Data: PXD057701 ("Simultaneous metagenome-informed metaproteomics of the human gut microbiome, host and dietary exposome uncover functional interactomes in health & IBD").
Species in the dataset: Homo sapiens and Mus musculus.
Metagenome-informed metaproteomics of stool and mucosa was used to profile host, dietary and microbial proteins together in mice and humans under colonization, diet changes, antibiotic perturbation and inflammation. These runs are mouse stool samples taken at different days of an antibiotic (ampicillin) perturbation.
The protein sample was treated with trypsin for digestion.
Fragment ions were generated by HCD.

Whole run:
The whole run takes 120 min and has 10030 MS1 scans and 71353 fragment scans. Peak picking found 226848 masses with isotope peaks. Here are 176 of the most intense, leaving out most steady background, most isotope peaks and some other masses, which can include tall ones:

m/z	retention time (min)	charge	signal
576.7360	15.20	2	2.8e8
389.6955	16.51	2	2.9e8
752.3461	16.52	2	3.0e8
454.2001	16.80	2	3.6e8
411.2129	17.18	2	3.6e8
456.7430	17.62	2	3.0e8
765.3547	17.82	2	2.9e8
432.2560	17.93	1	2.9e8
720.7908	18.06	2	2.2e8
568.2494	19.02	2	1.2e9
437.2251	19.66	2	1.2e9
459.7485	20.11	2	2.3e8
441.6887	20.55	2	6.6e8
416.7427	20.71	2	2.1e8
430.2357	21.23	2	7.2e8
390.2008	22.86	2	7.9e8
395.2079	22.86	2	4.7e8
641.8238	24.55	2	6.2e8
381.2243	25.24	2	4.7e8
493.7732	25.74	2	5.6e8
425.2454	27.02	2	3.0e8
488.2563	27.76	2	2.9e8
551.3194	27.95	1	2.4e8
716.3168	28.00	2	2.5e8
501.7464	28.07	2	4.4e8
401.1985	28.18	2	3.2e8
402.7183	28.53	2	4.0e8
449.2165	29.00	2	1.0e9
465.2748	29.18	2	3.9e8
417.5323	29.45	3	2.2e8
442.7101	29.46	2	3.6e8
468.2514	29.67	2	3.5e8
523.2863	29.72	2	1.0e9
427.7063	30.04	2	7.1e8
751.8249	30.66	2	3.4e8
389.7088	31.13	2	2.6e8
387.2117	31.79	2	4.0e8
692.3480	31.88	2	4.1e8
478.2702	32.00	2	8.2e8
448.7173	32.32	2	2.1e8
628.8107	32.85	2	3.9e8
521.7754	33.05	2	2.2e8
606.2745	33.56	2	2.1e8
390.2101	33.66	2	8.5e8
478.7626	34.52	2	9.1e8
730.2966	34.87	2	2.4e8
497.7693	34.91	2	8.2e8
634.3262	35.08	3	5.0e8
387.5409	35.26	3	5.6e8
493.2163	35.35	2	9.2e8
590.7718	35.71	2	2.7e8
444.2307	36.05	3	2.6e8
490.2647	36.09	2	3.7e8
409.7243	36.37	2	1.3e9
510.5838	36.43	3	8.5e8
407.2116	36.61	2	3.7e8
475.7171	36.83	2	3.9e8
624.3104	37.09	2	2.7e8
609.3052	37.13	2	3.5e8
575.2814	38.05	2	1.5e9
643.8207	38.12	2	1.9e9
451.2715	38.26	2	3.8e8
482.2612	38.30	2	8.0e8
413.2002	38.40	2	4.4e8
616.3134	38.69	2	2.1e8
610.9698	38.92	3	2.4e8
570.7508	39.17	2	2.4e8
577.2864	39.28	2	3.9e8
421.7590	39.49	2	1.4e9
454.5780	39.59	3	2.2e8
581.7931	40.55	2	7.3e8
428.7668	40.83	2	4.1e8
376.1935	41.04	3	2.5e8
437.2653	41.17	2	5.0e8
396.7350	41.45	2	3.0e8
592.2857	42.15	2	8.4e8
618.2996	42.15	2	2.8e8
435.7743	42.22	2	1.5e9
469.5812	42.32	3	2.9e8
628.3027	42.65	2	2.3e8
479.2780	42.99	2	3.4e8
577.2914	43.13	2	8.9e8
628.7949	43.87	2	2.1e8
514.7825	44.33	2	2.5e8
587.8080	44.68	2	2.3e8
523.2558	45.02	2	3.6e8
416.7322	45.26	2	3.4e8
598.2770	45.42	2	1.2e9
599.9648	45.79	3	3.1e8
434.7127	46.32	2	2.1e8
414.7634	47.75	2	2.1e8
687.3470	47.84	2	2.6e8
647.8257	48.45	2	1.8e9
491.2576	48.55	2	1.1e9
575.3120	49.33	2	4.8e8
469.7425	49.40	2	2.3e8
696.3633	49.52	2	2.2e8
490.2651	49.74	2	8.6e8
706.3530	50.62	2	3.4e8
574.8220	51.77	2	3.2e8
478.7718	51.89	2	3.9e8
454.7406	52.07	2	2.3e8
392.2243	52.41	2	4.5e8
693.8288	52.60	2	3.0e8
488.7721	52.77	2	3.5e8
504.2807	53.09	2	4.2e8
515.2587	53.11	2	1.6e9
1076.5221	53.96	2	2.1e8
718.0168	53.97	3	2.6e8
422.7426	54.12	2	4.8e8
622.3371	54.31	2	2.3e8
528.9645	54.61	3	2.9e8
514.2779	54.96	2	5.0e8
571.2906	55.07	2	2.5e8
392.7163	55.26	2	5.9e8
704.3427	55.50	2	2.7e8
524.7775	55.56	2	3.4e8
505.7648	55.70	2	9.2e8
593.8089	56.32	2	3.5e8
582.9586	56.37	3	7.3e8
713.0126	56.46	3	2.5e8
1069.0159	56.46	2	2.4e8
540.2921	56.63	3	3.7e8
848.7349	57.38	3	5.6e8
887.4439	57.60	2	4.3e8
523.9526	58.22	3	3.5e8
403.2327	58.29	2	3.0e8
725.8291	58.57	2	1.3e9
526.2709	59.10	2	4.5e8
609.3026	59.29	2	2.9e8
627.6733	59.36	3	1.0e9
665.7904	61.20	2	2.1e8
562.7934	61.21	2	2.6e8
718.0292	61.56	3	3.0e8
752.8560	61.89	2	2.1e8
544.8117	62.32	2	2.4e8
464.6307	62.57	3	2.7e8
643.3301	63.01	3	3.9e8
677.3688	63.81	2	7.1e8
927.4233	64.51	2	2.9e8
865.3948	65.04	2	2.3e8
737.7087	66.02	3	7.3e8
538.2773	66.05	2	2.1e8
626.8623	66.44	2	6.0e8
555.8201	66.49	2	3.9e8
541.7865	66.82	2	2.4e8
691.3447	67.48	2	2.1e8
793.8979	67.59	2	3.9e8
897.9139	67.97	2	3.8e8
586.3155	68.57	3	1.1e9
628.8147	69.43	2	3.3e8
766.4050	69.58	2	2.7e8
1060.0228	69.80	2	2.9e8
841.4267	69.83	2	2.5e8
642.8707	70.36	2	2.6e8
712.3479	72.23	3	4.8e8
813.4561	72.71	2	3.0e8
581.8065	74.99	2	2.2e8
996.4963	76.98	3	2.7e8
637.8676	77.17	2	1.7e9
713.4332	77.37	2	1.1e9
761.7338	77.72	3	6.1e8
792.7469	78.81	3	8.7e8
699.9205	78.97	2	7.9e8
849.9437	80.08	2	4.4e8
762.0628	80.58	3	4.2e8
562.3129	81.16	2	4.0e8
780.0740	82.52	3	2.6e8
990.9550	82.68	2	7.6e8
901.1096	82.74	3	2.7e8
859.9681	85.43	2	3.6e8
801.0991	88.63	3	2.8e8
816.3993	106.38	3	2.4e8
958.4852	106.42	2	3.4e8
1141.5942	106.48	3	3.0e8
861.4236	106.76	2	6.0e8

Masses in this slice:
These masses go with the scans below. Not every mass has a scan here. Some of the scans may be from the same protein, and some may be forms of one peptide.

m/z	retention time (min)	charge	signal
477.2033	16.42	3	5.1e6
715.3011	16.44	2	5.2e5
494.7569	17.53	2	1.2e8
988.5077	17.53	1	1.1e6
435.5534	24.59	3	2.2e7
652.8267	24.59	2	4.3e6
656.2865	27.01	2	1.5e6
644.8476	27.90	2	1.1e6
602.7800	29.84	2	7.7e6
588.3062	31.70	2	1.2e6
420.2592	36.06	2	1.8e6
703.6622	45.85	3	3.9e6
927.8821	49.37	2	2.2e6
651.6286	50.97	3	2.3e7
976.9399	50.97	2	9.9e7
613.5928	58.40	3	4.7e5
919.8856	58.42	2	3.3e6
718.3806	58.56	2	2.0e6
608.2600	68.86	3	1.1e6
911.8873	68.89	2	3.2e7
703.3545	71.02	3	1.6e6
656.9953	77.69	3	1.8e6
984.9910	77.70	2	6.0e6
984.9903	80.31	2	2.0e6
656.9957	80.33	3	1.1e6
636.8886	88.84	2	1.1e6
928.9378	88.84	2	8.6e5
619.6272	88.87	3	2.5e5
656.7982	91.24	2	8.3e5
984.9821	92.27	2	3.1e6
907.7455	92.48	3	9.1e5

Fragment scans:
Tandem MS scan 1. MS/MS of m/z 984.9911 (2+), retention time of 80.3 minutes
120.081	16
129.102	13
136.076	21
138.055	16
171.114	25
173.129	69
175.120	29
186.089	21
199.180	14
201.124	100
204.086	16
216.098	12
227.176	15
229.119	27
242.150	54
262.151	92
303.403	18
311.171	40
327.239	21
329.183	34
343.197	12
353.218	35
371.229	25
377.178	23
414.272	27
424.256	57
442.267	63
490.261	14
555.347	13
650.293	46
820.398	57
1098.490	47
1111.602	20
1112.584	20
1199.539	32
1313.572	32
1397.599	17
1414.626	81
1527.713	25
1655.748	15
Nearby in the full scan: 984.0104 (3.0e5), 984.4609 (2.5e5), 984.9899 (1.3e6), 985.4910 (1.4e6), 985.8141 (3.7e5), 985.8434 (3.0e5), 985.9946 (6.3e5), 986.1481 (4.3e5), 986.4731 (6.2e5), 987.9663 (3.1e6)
Interpreted peaks: {"imm Y": 136.076, "int(IG)": 171.114, "a2": 173.129, "y1": 175.120, "int(II-CO)": 199.180, "b2": 201.124, "int(TN)": 216.098, "int(II)": 227.176, "int(LD)": 229.119, "int(IGA)": 242.150, "y2": 262.151, "int(ITN-H2O)": 311.171, "int(ITN)": 329.183, "int(GAIT)": 343.197, "b4-H2O": 353.218, "b4": 371.229, "y3": 377.178, "a5": 414.272, "b5-H2O": 424.256, "b5": 442.267, "y4": 490.261, "b6": 555.347, "y5": 650.293, "y7": 820.398, "y9": 1098.490, "y10": 1199.539, "y11": 1313.572, "y12-NH3": 1397.599, "y12": 1414.626, "y13": 1527.713}
Proposed sequence: SIIGAITNTN(+0.98)YGIC(+57.02)LDSR - 95%

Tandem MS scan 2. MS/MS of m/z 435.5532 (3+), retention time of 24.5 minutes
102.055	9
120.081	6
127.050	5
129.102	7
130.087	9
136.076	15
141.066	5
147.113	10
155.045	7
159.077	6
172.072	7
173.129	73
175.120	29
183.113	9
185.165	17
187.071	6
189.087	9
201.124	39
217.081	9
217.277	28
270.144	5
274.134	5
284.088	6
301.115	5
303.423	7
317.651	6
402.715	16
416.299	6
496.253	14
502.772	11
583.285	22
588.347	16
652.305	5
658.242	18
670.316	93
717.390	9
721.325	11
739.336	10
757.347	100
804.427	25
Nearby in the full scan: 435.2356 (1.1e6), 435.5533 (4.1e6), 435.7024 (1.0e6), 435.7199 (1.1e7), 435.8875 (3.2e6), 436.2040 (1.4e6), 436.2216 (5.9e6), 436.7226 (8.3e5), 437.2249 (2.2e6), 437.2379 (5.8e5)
Interpreted peaks: {"imm E": 102.055, "y1-H2O": 129.102, "y1-NH3": 130.087, "y1": 147.113, "b2-NH3": 155.045, "b2": 172.072, "b3-NH3": 284.088, "b3": 301.115, "y7(2+)": 402.715, "y3": 416.299, "y9(2+)": 502.772, "y5": 588.347, "y6": 717.390, "y7": 804.427}
Proposed sequence: NGESLSEGDRLK - 99%

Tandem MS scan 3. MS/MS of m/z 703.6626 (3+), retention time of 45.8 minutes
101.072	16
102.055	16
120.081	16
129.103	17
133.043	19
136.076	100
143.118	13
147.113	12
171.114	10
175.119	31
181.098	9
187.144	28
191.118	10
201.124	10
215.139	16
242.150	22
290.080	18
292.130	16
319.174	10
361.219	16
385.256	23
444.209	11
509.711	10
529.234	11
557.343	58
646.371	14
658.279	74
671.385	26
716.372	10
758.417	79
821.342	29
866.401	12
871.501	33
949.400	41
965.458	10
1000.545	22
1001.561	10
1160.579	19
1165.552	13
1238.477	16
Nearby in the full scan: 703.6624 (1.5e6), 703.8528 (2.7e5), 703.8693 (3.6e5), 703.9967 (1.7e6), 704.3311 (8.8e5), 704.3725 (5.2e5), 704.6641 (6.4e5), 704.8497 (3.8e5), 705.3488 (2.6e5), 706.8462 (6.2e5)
Interpreted peaks: {"imm Q": 101.072, "imm E": 102.055, "imm C(cam)": 133.043, "imm Y": 136.076, "y1": 175.119, "int(IS)": 201.124, "int(C(+57.02)E)": 290.080, "int(YQ)": 292.130, "y3": 361.219, "int(EISN)": 444.209, "b5": 529.234, "y5": 557.343, "b6": 658.279, "y6": 671.385, "y7": 758.417, "b7": 821.342, "y8": 871.501, "b8": 949.400, "y9": 1000.545, "y10": 1160.579, "b10": 1238.477}
Proposed sequence: REDAGEYQC(+57.02)EISNPVSVR - 99%

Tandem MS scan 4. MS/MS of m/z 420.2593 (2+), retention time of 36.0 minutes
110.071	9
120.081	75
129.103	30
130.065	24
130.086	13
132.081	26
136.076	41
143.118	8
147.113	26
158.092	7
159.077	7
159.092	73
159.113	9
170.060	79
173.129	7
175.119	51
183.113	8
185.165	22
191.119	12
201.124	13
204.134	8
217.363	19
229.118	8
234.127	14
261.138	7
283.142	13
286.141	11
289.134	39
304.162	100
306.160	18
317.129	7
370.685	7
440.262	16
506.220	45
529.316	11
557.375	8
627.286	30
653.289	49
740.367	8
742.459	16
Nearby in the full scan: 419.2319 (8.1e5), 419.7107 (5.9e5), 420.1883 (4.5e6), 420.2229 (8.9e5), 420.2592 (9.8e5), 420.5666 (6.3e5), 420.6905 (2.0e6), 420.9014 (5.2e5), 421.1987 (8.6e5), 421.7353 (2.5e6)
Interpreted peaks: {"y1-NH3": 158.092, "y1": 175.119, "b3": 283.142, "y5": 557.375, "y7": 742.459}
Proposed sequence: PGQLIGVR - 60%

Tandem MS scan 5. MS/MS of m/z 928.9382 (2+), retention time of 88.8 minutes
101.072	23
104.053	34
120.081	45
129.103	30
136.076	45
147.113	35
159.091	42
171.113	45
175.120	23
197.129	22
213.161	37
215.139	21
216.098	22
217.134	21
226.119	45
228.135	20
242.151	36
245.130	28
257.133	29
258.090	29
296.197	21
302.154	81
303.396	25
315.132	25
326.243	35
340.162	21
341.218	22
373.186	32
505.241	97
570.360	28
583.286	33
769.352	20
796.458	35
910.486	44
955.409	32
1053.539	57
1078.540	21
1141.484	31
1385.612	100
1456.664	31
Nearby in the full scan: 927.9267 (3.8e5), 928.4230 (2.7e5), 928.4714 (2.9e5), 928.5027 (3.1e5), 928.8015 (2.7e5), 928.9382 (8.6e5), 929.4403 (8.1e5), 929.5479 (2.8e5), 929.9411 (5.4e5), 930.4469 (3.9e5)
Interpreted peaks: {"imm M": 104.053, "imm F": 120.081, "imm W": 159.091, "b2": 171.113, "y1": 175.120, "b3": 302.154, "y5": 583.286, "y7": 769.352, "y9": 955.409, "y10": 1141.484, "y12": 1385.612, "y13": 1456.664}
Proposed sequence: VAMVAPFWADADFSSSR - 99%

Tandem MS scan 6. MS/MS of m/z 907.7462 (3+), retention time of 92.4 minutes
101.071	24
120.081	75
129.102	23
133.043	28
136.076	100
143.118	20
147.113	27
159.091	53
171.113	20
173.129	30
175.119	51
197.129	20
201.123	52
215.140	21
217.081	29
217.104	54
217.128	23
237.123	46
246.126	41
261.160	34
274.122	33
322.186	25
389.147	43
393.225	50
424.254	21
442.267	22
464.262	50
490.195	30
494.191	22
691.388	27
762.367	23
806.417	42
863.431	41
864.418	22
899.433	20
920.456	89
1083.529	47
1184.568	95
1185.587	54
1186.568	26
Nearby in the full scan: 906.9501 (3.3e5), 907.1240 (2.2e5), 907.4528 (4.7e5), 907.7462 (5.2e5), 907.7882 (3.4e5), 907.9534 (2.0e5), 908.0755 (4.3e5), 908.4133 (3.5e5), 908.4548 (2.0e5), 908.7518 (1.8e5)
Interpreted peaks: {"imm F": 120.081, "imm Y": 136.076, "int(GI-CO)": 143.118, "imm W": 159.091, "int(GI)": 171.113, "y1": 175.119, "int(IT-H2O)": 197.129, "int(IT)": 215.140, "int(FI)": 261.160, "int(SW)": 274.122, "y2": 322.186, "int(SWD)": 389.147, "y3": 393.225, "y4": 464.262, "b4": 490.195, "int(TYND)": 494.191, "y6": 691.388, "y7": 806.417, "y8": 920.456, "y9": 1083.529, "y10": 1184.568}
Proposed sequence: TSWDFIEGEADDGITYNDNLAAFR selected as M+1 - 90%

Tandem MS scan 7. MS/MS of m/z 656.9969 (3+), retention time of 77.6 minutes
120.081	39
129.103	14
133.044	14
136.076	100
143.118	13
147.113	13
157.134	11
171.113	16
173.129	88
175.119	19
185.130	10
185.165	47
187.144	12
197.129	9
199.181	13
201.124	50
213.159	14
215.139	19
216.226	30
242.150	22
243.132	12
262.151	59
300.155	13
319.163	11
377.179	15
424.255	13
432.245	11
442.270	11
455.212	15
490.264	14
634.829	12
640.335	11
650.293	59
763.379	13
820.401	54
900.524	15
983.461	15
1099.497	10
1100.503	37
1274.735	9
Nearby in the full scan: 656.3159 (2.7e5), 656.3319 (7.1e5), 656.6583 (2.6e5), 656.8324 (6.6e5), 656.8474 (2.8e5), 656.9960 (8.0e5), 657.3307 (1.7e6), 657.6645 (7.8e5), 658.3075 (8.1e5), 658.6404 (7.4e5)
Same neutral mass as scan 1, at another charge, but 3 min earlier. A modification may sit on another residue here, which would move the fragments between the two sites. The peaks in common include that scan's b2, b5, y1, y2, y3, y4, y5 and y7.
Interpreted peaks: {"imm C(cam)": 133.044, "imm Y": 136.076, "int(IG-CO)": 143.118, "int(AI-CO)": 157.134, "int(IG)": 171.113, "a2": 173.129, "y1": 175.119, "int(AI)": 185.130, "int(IT-CO)": 187.144, "int(IT-H2O)": 197.129, "b2": 201.124, "int(IT)": 215.139, "int(IGA)": 242.150, "y2": 262.151, "y3": 377.179, "b5-H2O": 424.255, "b5": 442.270, "y4": 490.264, "y5": 650.293, "y6": 763.379, "y7": 820.401, "y8": 983.461}
Proposed sequence: SIIGAITN(+0.98)TNYGIC(+57.02)LDSR - 55%; SIIGAITNTN(+0.98)YGIC(+57.02)LDSR - 40%

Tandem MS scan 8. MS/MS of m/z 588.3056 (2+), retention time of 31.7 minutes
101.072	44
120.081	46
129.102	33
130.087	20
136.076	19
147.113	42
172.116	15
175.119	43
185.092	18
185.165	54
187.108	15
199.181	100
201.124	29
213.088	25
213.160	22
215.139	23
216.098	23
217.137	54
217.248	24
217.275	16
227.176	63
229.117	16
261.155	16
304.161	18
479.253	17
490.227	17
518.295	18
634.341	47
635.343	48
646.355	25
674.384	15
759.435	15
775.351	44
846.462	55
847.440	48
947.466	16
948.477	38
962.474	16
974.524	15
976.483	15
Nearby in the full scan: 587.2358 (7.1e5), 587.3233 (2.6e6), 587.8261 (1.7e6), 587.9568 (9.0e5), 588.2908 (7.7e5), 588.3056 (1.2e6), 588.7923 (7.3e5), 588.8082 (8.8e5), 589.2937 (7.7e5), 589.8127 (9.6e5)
Interpreted peaks: {"imm Q": 101.072, "y1": 175.119, "y2": 304.161, "y8-NH3(2+)": 479.253, "y4": 518.295, "y5": 646.355, "y6": 759.435, "y7": 846.462, "y8": 974.524}
Proposed sequence: NSQSLQLTER - 99%

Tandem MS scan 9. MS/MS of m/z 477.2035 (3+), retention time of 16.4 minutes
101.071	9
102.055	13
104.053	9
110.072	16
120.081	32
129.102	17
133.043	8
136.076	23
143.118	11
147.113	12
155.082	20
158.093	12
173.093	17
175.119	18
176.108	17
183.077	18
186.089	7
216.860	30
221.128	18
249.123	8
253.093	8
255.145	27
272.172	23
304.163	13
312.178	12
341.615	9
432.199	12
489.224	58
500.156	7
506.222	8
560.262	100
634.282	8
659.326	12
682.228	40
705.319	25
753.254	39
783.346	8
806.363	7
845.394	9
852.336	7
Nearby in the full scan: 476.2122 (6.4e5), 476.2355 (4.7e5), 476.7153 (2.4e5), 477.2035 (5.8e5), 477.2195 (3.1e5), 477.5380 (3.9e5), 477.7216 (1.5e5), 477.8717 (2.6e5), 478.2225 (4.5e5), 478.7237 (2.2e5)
Interpreted peaks: {"a1": 102.055, "imm H": 110.072, "imm C(cam)": 133.043, "y1-NH3": 158.093, "a2": 173.093, "y1": 175.119, "b2-H2O": 183.077, "int(HD)": 253.093, "y2-NH3": 255.145, "y2": 272.172, "b6-H2O(2+)": 341.615, "y3": 432.199, "y4": 489.224, "int(SC(+57.02)HD)": 500.156, "y5": 560.262, "y6": 659.326, "b6-H2O": 682.228, "y8": 845.394, "b8-H2O": 852.336}
Proposed sequence: EASC(+57.02)HDAVAGC(+57.02)PR - 99%

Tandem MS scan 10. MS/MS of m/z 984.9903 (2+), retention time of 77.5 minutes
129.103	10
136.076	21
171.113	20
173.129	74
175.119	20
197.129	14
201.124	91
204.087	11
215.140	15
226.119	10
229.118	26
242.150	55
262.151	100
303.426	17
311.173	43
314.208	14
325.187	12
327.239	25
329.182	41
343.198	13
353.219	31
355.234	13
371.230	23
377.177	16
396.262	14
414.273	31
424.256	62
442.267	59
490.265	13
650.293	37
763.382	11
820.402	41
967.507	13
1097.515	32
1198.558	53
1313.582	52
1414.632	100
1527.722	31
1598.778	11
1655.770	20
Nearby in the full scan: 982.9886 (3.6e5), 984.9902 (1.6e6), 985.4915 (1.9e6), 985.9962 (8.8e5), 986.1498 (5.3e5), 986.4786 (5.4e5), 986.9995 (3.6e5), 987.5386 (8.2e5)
The same precursor as scan 1, but 3 min earlier. A modification may sit on another residue here, which would move the fragments between the two sites. Recurring here: that scan's y2, y3, y4, y5, y7, y11, y12 and y13.
Interpreted peaks: {"imm Y": 136.076, "int(IG)": 171.113, "a2": 173.129, "y1": 175.119, "int(IT-H2O)": 197.129, "b2": 201.124, "int(IT)": 215.140, "int(LD)": 229.118, "int(IGA)": 242.150, "y2": 262.151, "b3": 314.208, "int(GAIT)": 343.198, "b4-H2O": 353.219, "int(IIGA)": 355.234, "b4": 371.230, "y3": 377.177, "a5": 414.273, "b5-H2O": 424.256, "b5": 442.267, "y4": 490.265, "y5": 650.293, "y6": 763.382, "y7": 820.402, "y9": 1097.515, "y10": 1198.558, "y11": 1313.582, "y12": 1414.632, "y13": 1527.722, "y15": 1655.770}
Proposed sequence: SIIGAITN(+0.98)TNYGIC(+57.02)LDSR - 99%

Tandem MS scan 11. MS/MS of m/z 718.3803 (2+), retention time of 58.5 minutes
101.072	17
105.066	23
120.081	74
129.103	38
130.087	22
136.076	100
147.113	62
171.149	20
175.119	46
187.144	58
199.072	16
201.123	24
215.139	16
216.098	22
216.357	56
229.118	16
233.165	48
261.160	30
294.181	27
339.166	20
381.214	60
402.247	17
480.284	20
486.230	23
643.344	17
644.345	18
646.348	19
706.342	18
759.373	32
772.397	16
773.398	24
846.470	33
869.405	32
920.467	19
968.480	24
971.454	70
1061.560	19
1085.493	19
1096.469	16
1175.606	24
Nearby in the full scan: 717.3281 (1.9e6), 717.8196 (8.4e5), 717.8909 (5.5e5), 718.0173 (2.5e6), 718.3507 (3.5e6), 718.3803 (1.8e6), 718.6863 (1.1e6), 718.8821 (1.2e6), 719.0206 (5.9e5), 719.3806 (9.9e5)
Compared with scan 8, the neutral mass is about 260.15 Da heavier. Recurring here: that scan's y1, y5 and y7.
Interpreted peaks: {"imm Q": 101.072, "imm F": 120.081, "y1": 175.119, "a2": 233.165, "b2": 261.160, "y5": 646.348, "b7-H2O": 772.397, "y7": 846.470, "y9": 1061.560, "y10": 1175.606}
Proposed sequence: LFNSQSLQLTER - 75%

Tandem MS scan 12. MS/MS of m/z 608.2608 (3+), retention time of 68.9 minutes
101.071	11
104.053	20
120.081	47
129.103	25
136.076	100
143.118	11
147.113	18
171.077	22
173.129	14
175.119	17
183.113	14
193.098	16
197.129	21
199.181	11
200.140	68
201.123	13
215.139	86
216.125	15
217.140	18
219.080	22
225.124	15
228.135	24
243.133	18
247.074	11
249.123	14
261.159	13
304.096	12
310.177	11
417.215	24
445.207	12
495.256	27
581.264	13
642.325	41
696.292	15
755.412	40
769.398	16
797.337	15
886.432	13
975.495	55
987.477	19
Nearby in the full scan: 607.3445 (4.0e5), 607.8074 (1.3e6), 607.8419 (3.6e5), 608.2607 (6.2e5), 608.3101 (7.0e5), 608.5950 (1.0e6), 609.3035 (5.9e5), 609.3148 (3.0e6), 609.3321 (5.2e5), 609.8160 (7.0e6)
Interpreted peaks: {"imm M": 104.053, "imm Y": 136.076, "y1": 175.119, "a2": 219.080, "b2": 247.074, "b3": 304.096, "y4": 581.264, "y5": 696.292, "y6": 797.337}
Proposed sequence: DMGVYTLDMTDENYR - 90%

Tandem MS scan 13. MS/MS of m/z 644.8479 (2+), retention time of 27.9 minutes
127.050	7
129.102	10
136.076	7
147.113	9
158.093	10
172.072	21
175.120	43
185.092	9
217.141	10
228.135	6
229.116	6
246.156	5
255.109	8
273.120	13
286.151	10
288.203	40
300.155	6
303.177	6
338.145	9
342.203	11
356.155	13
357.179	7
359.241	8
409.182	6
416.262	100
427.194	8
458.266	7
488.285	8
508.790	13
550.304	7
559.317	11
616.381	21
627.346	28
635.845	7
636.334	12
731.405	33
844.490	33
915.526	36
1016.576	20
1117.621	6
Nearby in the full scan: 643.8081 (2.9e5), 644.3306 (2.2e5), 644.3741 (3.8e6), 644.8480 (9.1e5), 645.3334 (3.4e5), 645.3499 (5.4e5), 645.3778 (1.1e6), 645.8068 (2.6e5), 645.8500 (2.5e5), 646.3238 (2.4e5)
Interpreted peaks: {"y1-NH3": 158.093, "b2": 172.072, "y1": 175.120, "int(ID)": 229.116, "y2": 246.156, "b3-H2O": 255.109, "b3": 273.120, "int(AID)": 300.155, "b4-H2O": 356.155, "y3": 359.241, "b5-H2O": 427.194, "y8(2+)": 458.266, "y4": 488.285, "y9(2+)": 508.790, "y10-H2O(2+)": 550.304, "y10(2+)": 559.317, "y5": 616.381, "precursor-H2O(2+)": 635.845, "precursor-NH3(2+)": 636.334, "y6": 731.405, "y7": 844.490, "y8": 915.526, "y9": 1016.576, "y10": 1117.621}
Proposed sequence: GNTTAIDKEIAR - 99%

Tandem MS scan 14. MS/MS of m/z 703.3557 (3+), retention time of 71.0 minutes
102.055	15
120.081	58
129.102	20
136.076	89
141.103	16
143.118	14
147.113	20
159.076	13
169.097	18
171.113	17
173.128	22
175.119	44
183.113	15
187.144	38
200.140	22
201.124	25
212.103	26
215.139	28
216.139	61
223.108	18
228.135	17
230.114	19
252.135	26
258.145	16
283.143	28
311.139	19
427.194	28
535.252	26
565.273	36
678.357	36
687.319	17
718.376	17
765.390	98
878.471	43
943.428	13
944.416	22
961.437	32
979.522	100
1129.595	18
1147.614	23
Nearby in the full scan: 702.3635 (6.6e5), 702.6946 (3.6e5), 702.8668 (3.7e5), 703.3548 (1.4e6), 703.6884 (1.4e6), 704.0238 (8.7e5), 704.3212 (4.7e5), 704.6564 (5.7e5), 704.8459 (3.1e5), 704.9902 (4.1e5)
Interpreted peaks: nothing assigned
Proposed sequence: no confident match

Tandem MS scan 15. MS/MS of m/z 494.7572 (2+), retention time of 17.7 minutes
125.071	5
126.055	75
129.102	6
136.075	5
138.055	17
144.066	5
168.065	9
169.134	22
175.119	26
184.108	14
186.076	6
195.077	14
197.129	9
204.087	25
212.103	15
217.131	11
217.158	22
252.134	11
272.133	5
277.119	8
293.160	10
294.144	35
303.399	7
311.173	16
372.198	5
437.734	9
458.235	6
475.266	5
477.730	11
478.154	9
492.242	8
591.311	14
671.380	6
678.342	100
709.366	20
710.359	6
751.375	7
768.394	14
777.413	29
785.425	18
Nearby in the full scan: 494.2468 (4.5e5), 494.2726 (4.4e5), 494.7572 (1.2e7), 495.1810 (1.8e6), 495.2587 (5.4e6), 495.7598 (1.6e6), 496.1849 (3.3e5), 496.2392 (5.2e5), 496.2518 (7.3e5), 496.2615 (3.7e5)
Interpreted peaks: {"int(PV-CO)": 169.134, "y1": 175.119, "a2": 184.108, "b2-NH3": 195.077, "int(PV)": 197.129, "b2": 212.103, "b3-H2O": 293.160, "b3-NH3": 294.144, "b3": 311.173, "y6(2+)": 437.734, "y2": 492.242, "y3": 591.311, "y4": 678.342, "y5": 777.413}
Proposed sequence: NPVSVN(+203.08)R - 90%

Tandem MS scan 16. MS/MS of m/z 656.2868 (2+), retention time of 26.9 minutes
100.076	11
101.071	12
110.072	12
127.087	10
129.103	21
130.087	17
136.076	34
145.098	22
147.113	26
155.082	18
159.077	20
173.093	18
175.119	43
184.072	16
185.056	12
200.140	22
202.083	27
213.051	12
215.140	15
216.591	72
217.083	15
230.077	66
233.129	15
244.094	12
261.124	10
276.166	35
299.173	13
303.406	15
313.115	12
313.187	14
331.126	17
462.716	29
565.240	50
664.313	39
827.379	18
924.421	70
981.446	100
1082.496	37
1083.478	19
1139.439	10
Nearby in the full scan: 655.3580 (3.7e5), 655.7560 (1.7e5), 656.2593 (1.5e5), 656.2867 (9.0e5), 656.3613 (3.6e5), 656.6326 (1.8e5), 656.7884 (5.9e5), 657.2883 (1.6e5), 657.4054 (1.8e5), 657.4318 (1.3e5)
Interpreted peaks: {"int(GP-CO)": 127.087, "imm Y": 136.076, "int(GP)": 155.082, "int(TG)": 159.077, "y1": 175.119, "a2": 202.083, "b2-NH3": 213.051, "int(DT)": 217.083, "b2": 230.077, "int(PY-CO)": 233.129, "int(PY)": 261.124, "y2": 276.166, "b3-H2O": 313.115, "b3": 331.126, "y7(2+)": 462.716, "y4": 565.240, "y5": 664.313, "y6": 827.379, "y7": 924.421, "y8": 981.446, "y9": 1082.496}
Proposed sequence: NDTGPYVC(+57.02)ETR - 99%

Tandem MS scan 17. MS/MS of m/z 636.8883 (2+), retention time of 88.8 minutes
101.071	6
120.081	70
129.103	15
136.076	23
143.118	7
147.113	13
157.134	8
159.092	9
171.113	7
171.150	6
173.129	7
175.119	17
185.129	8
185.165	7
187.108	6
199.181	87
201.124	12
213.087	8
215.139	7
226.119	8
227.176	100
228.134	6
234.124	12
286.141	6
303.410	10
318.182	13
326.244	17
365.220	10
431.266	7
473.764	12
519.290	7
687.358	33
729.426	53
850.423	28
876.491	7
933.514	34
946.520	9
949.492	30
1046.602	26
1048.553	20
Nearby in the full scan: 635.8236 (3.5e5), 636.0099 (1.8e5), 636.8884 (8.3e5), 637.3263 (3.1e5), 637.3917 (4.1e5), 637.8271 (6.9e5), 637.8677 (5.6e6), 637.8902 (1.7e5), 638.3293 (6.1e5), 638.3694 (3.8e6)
Interpreted peaks: {"imm F": 120.081, "int(IG-CO)": 143.118, "int(IG)": 171.113, "int(SL-CO)": 173.129, "y1": 175.119, "a2": 199.181, "int(SL)": 201.124, "b2": 227.176, "int(IGF)": 318.182, "y7(2+)": 365.220, "int(LIGF)": 431.266, "y5": 519.290, "y7": 729.426, "y8": 876.491, "y9": 933.514, "y10": 1046.602}
Proposed sequence: ILIGFPLGSSLR - 99%
Likely co-fragmented peptide: LLVVYPWTQR (2+, m/z 637.87): b3 326.244, y5 687.358, y6 850.423, y7 949.492, y8 1048.553

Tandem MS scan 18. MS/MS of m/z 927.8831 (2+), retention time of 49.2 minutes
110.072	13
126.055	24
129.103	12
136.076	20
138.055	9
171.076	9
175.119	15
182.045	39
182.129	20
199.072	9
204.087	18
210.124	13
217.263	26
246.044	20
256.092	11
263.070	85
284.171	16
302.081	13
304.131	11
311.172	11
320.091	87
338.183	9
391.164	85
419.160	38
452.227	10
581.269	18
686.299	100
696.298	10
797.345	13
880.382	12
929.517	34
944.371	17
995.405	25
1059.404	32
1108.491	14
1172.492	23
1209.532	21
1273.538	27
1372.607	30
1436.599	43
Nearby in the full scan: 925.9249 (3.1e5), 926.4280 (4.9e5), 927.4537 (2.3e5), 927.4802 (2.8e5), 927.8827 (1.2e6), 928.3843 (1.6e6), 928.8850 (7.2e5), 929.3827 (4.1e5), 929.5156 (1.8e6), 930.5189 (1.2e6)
Compared with scan 12, the neutral mass is about 31.99 Da heavier. Recurring here: that scan's y1, y4, y5 and y6.
Interpreted peaks: {"imm Y": 136.076, "y1": 175.119, "b2-CH4SO": 199.072, "b3-CH4SO": 256.092, "b2": 263.070, "b3-H2O": 302.081, "int(M(+15.99)GV)": 304.131, "b3": 320.091, "y2": 338.183, "a4": 391.164, "b4": 419.160, "y3": 452.227, "y4": 581.269, "y5": 696.298, "y6": 797.345, "y7-CH4SO": 880.382, "y7": 944.371, "y8-CH4SO": 995.405, "y8": 1059.404, "y9-CH4SO": 1108.491, "y9": 1172.492, "y10-CH4SO": 1209.532, "y10": 1273.538, "y11-CH4SO": 1372.607, "y11": 1436.599}
Proposed sequence: DM(+15.99)GVYTLDM(+15.99)TDENYR - 99%

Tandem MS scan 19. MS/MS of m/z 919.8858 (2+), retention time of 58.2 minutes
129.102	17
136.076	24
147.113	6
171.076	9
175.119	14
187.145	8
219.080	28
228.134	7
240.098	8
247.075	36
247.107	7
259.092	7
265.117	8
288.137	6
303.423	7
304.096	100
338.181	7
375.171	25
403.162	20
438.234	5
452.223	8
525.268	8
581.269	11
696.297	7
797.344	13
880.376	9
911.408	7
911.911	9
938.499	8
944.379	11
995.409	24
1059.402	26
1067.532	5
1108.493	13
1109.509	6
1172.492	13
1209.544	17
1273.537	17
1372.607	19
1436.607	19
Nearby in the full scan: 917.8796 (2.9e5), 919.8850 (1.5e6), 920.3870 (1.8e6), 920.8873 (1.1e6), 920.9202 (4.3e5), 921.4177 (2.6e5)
Relative to scan 18, this peptide measures about 15.99 Da lighter. The peaks in common include scan 18's y4, y5, y6, y7, y8, y9, y10 and y11. Shifted by that mass: that scan's b2 to 247.075, b3 to 304.096, b4 to 403.162.
Interpreted peaks: {"imm Y": 136.076, "y1": 175.119, "a2": 219.080, "b2": 247.075, "int(YT-H2O)": 247.107, "int(YT)": 265.117, "int(MGV)": 288.137, "b3": 304.096, "y2": 338.181, "a4": 375.171, "b4": 403.162, "y3": 452.223, "y4": 581.269, "y5": 696.297, "y6": 797.344, "y7-CH4SO": 880.376, "y7": 944.379, "y8-CH4SO": 995.409, "y8": 1059.402, "y9-CH4SO": 1108.493, "y9": 1172.492, "y10-CH4SO": 1209.544, "y10": 1273.537, "y11-CH4SO": 1372.607, "y11": 1436.607}
Proposed sequence: DMGVYTLDM(+15.99)TDENYR - 99%

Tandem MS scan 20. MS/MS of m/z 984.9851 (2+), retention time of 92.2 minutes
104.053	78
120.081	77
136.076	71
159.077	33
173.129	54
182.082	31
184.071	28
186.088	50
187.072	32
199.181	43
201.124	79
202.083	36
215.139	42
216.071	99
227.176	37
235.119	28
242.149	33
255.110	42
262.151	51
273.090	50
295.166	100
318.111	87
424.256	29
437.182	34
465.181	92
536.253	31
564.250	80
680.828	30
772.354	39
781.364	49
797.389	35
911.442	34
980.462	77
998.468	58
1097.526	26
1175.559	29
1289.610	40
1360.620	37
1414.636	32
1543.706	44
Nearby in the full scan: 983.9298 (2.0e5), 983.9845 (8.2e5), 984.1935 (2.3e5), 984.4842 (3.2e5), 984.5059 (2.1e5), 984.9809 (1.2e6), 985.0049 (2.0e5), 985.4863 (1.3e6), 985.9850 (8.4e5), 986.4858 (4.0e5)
Interpreted peaks: {"imm Y": 136.076, "a2": 173.129, "b2": 201.124, "y2": 262.151, "b5-H2O": 424.256, "y9": 1097.526, "y12": 1414.636}
Proposed sequence: SIIGAITN(+0.98)TNYGIC(+57.02)LDSR - 20%; SIIGAITNTN(+0.98)YGIC(+57.02)LDSR - 15%

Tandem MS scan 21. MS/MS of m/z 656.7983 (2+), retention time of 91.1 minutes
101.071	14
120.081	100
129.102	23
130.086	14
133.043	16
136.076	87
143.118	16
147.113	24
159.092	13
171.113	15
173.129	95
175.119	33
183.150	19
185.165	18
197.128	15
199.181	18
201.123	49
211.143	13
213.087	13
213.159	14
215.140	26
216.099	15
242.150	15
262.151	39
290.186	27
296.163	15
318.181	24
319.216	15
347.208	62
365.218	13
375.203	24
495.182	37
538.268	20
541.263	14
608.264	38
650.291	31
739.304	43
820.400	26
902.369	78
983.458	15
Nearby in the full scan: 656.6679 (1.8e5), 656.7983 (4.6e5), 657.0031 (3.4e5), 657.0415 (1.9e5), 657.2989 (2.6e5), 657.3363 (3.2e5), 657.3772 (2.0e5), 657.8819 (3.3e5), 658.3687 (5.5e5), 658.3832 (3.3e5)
Relative to scan 10, this peptide measures about 656.38 Da lighter. Shared peaks include scan 10's y1, y2, y5 and y7.
Interpreted peaks: {"imm C(cam)": 133.043, "imm Y": 136.076, "y1": 175.119, "b2": 216.099, "y2": 262.151, "y5": 650.291, "y7": 820.400, "y8": 983.458}
Proposed sequence: NTNYGIC(+57.02)LDSR - 90%

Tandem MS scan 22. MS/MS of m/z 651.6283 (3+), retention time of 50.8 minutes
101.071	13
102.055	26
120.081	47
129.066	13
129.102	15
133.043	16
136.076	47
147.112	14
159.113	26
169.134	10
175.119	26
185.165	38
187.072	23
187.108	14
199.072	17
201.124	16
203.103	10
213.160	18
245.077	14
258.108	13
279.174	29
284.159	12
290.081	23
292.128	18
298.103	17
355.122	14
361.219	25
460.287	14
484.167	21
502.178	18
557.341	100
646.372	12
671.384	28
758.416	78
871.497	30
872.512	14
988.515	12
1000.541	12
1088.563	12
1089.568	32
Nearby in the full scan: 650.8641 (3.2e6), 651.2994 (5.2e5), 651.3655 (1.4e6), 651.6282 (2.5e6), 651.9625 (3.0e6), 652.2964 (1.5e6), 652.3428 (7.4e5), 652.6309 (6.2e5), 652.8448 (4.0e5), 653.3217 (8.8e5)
Compared with scan 3, the neutral mass is about 156.10 Da lighter. Shared peaks include scan 3's y1, y3, y5, y6, y7, y8 and y9. Shifted by that mass: scan 3's b6 to 502.178 (b5 here).
Interpreted peaks: {"imm Q": 101.071, "a1": 102.055, "int(AG)": 129.066, "imm C(cam)": 133.043, "imm Y": 136.076, "int(VS-CO)": 159.113, "y1": 175.119, "int(DA)": 187.072, "int(VS)": 187.108, "int(IS)": 201.124, "b2": 245.077, "int(AGE)": 258.108, "y5(2+)": 279.174, "int(PVS)": 284.159, "int(C(+57.02)E)": 290.081, "int(YQ)": 292.128, "b3-H2O": 298.103, "b4-H2O": 355.122, "y3": 361.219, "y4": 460.287, "b5-H2O": 484.167, "b5": 502.178, "y5": 557.341, "y6": 671.384, "y7": 758.416, "y8": 871.497, "y9": 1000.541}
Proposed sequence: EDAGEYQC(+57.02)EISNPVSVR - 99%

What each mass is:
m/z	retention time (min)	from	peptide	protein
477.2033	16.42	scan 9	EASC(+57.02)HDAVAGC(+57.02)PR	Spink1
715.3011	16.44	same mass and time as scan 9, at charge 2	EASC(+57.02)HDAVAGC(+57.02)PR	Spink1
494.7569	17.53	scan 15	NPVSVN(+203.08)R	Ceacam1 (or a close relative)
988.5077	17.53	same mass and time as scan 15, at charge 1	NPVSVN(+203.08)R	Ceacam1 (or a close relative)
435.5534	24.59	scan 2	NGESLSEGDRLK	Ceacam1 (or a close relative)
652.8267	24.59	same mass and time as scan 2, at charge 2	NGESLSEGDRLK	Ceacam1 (or a close relative)
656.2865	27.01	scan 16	NDTGPYVC(+57.02)ETR	Ceacam1 (or a close relative)
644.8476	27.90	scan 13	GNTTAIDKEIAR	Ceacam1
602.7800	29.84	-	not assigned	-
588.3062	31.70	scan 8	NSQSLQLTER	Ceacam1
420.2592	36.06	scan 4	PGQLIGVR (uncertain)	-
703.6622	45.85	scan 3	REDAGEYQC(+57.02)EISNPVSVR	Ceacam1
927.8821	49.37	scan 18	DM(+15.99)GVYTLDM(+15.99)TDENYR	Ceacam1
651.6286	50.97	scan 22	EDAGEYQC(+57.02)EISNPVSVR	Ceacam1
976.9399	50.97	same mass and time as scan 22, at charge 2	EDAGEYQC(+57.02)EISNPVSVR	Ceacam1
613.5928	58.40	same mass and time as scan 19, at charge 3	DMGVYTLDM(+15.99)TDENYR	Ceacam1
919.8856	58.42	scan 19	DMGVYTLDM(+15.99)TDENYR	Ceacam1
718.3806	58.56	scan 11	LFNSQSLQLTER (uncertain)	Ceacam1, if the peptide is right
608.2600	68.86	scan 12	DMGVYTLDMTDENYR	Ceacam1
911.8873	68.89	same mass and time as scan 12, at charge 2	DMGVYTLDMTDENYR	Ceacam1
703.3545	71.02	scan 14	not assigned	-
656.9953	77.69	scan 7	SIIGAITN(+0.98)TNYGIC(+57.02)LDSR (site uncertain)	Clps
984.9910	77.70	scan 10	SIIGAITN(+0.98)TNYGIC(+57.02)LDSR	Clps
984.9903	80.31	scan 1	SIIGAITNTN(+0.98)YGIC(+57.02)LDSR	Clps
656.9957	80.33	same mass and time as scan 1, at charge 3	SIIGAITNTN(+0.98)YGIC(+57.02)LDSR	Clps
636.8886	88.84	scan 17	ILIGFPLGSSLR	Muc4
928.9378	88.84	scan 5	VAMVAPFWADADFSSSR	Muc4
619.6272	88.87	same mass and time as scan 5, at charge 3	VAMVAPFWADADFSSSR	Muc4
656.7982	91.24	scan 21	NTNYGIC(+57.02)LDSR	Clps
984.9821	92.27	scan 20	SIIGAITN(+0.98)TNYGIC(+57.02)LDSR (only a guess)	Clps, if the peptide is right
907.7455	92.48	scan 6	TSWDFIEGEADDGITYNDNLAAFR selected as M+1	Hao2

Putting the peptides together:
- Scans 1, 7, 10 and 21: 2 peptides of Colipase (Clps, Q9CQC2, Mus musculus). These scans cover residues 92-109 of its 113 residues. Scan 20 may belong here too.
- Scans 2, 3, 8, 12, 13, 15, 16, 18, 19 and 22: 8 peptides of Cell adhesion molecule CEACAM1 (Ceacam1, P31809, Mus musculus). These scans cover residues 70-81, 116-130, 183-194, 210-227, 360-369 and 386-403 of its 521 residues. 3 of the peptides could also come from a close relative. Scan 11 may belong here too.
- Scans 5 and 17: 2 peptides of Mucin-4 (Muc4, Q8JZM8, Mus musculus). These scans cover residues 2405-2416 and 2453-2469 of its 3470 residues.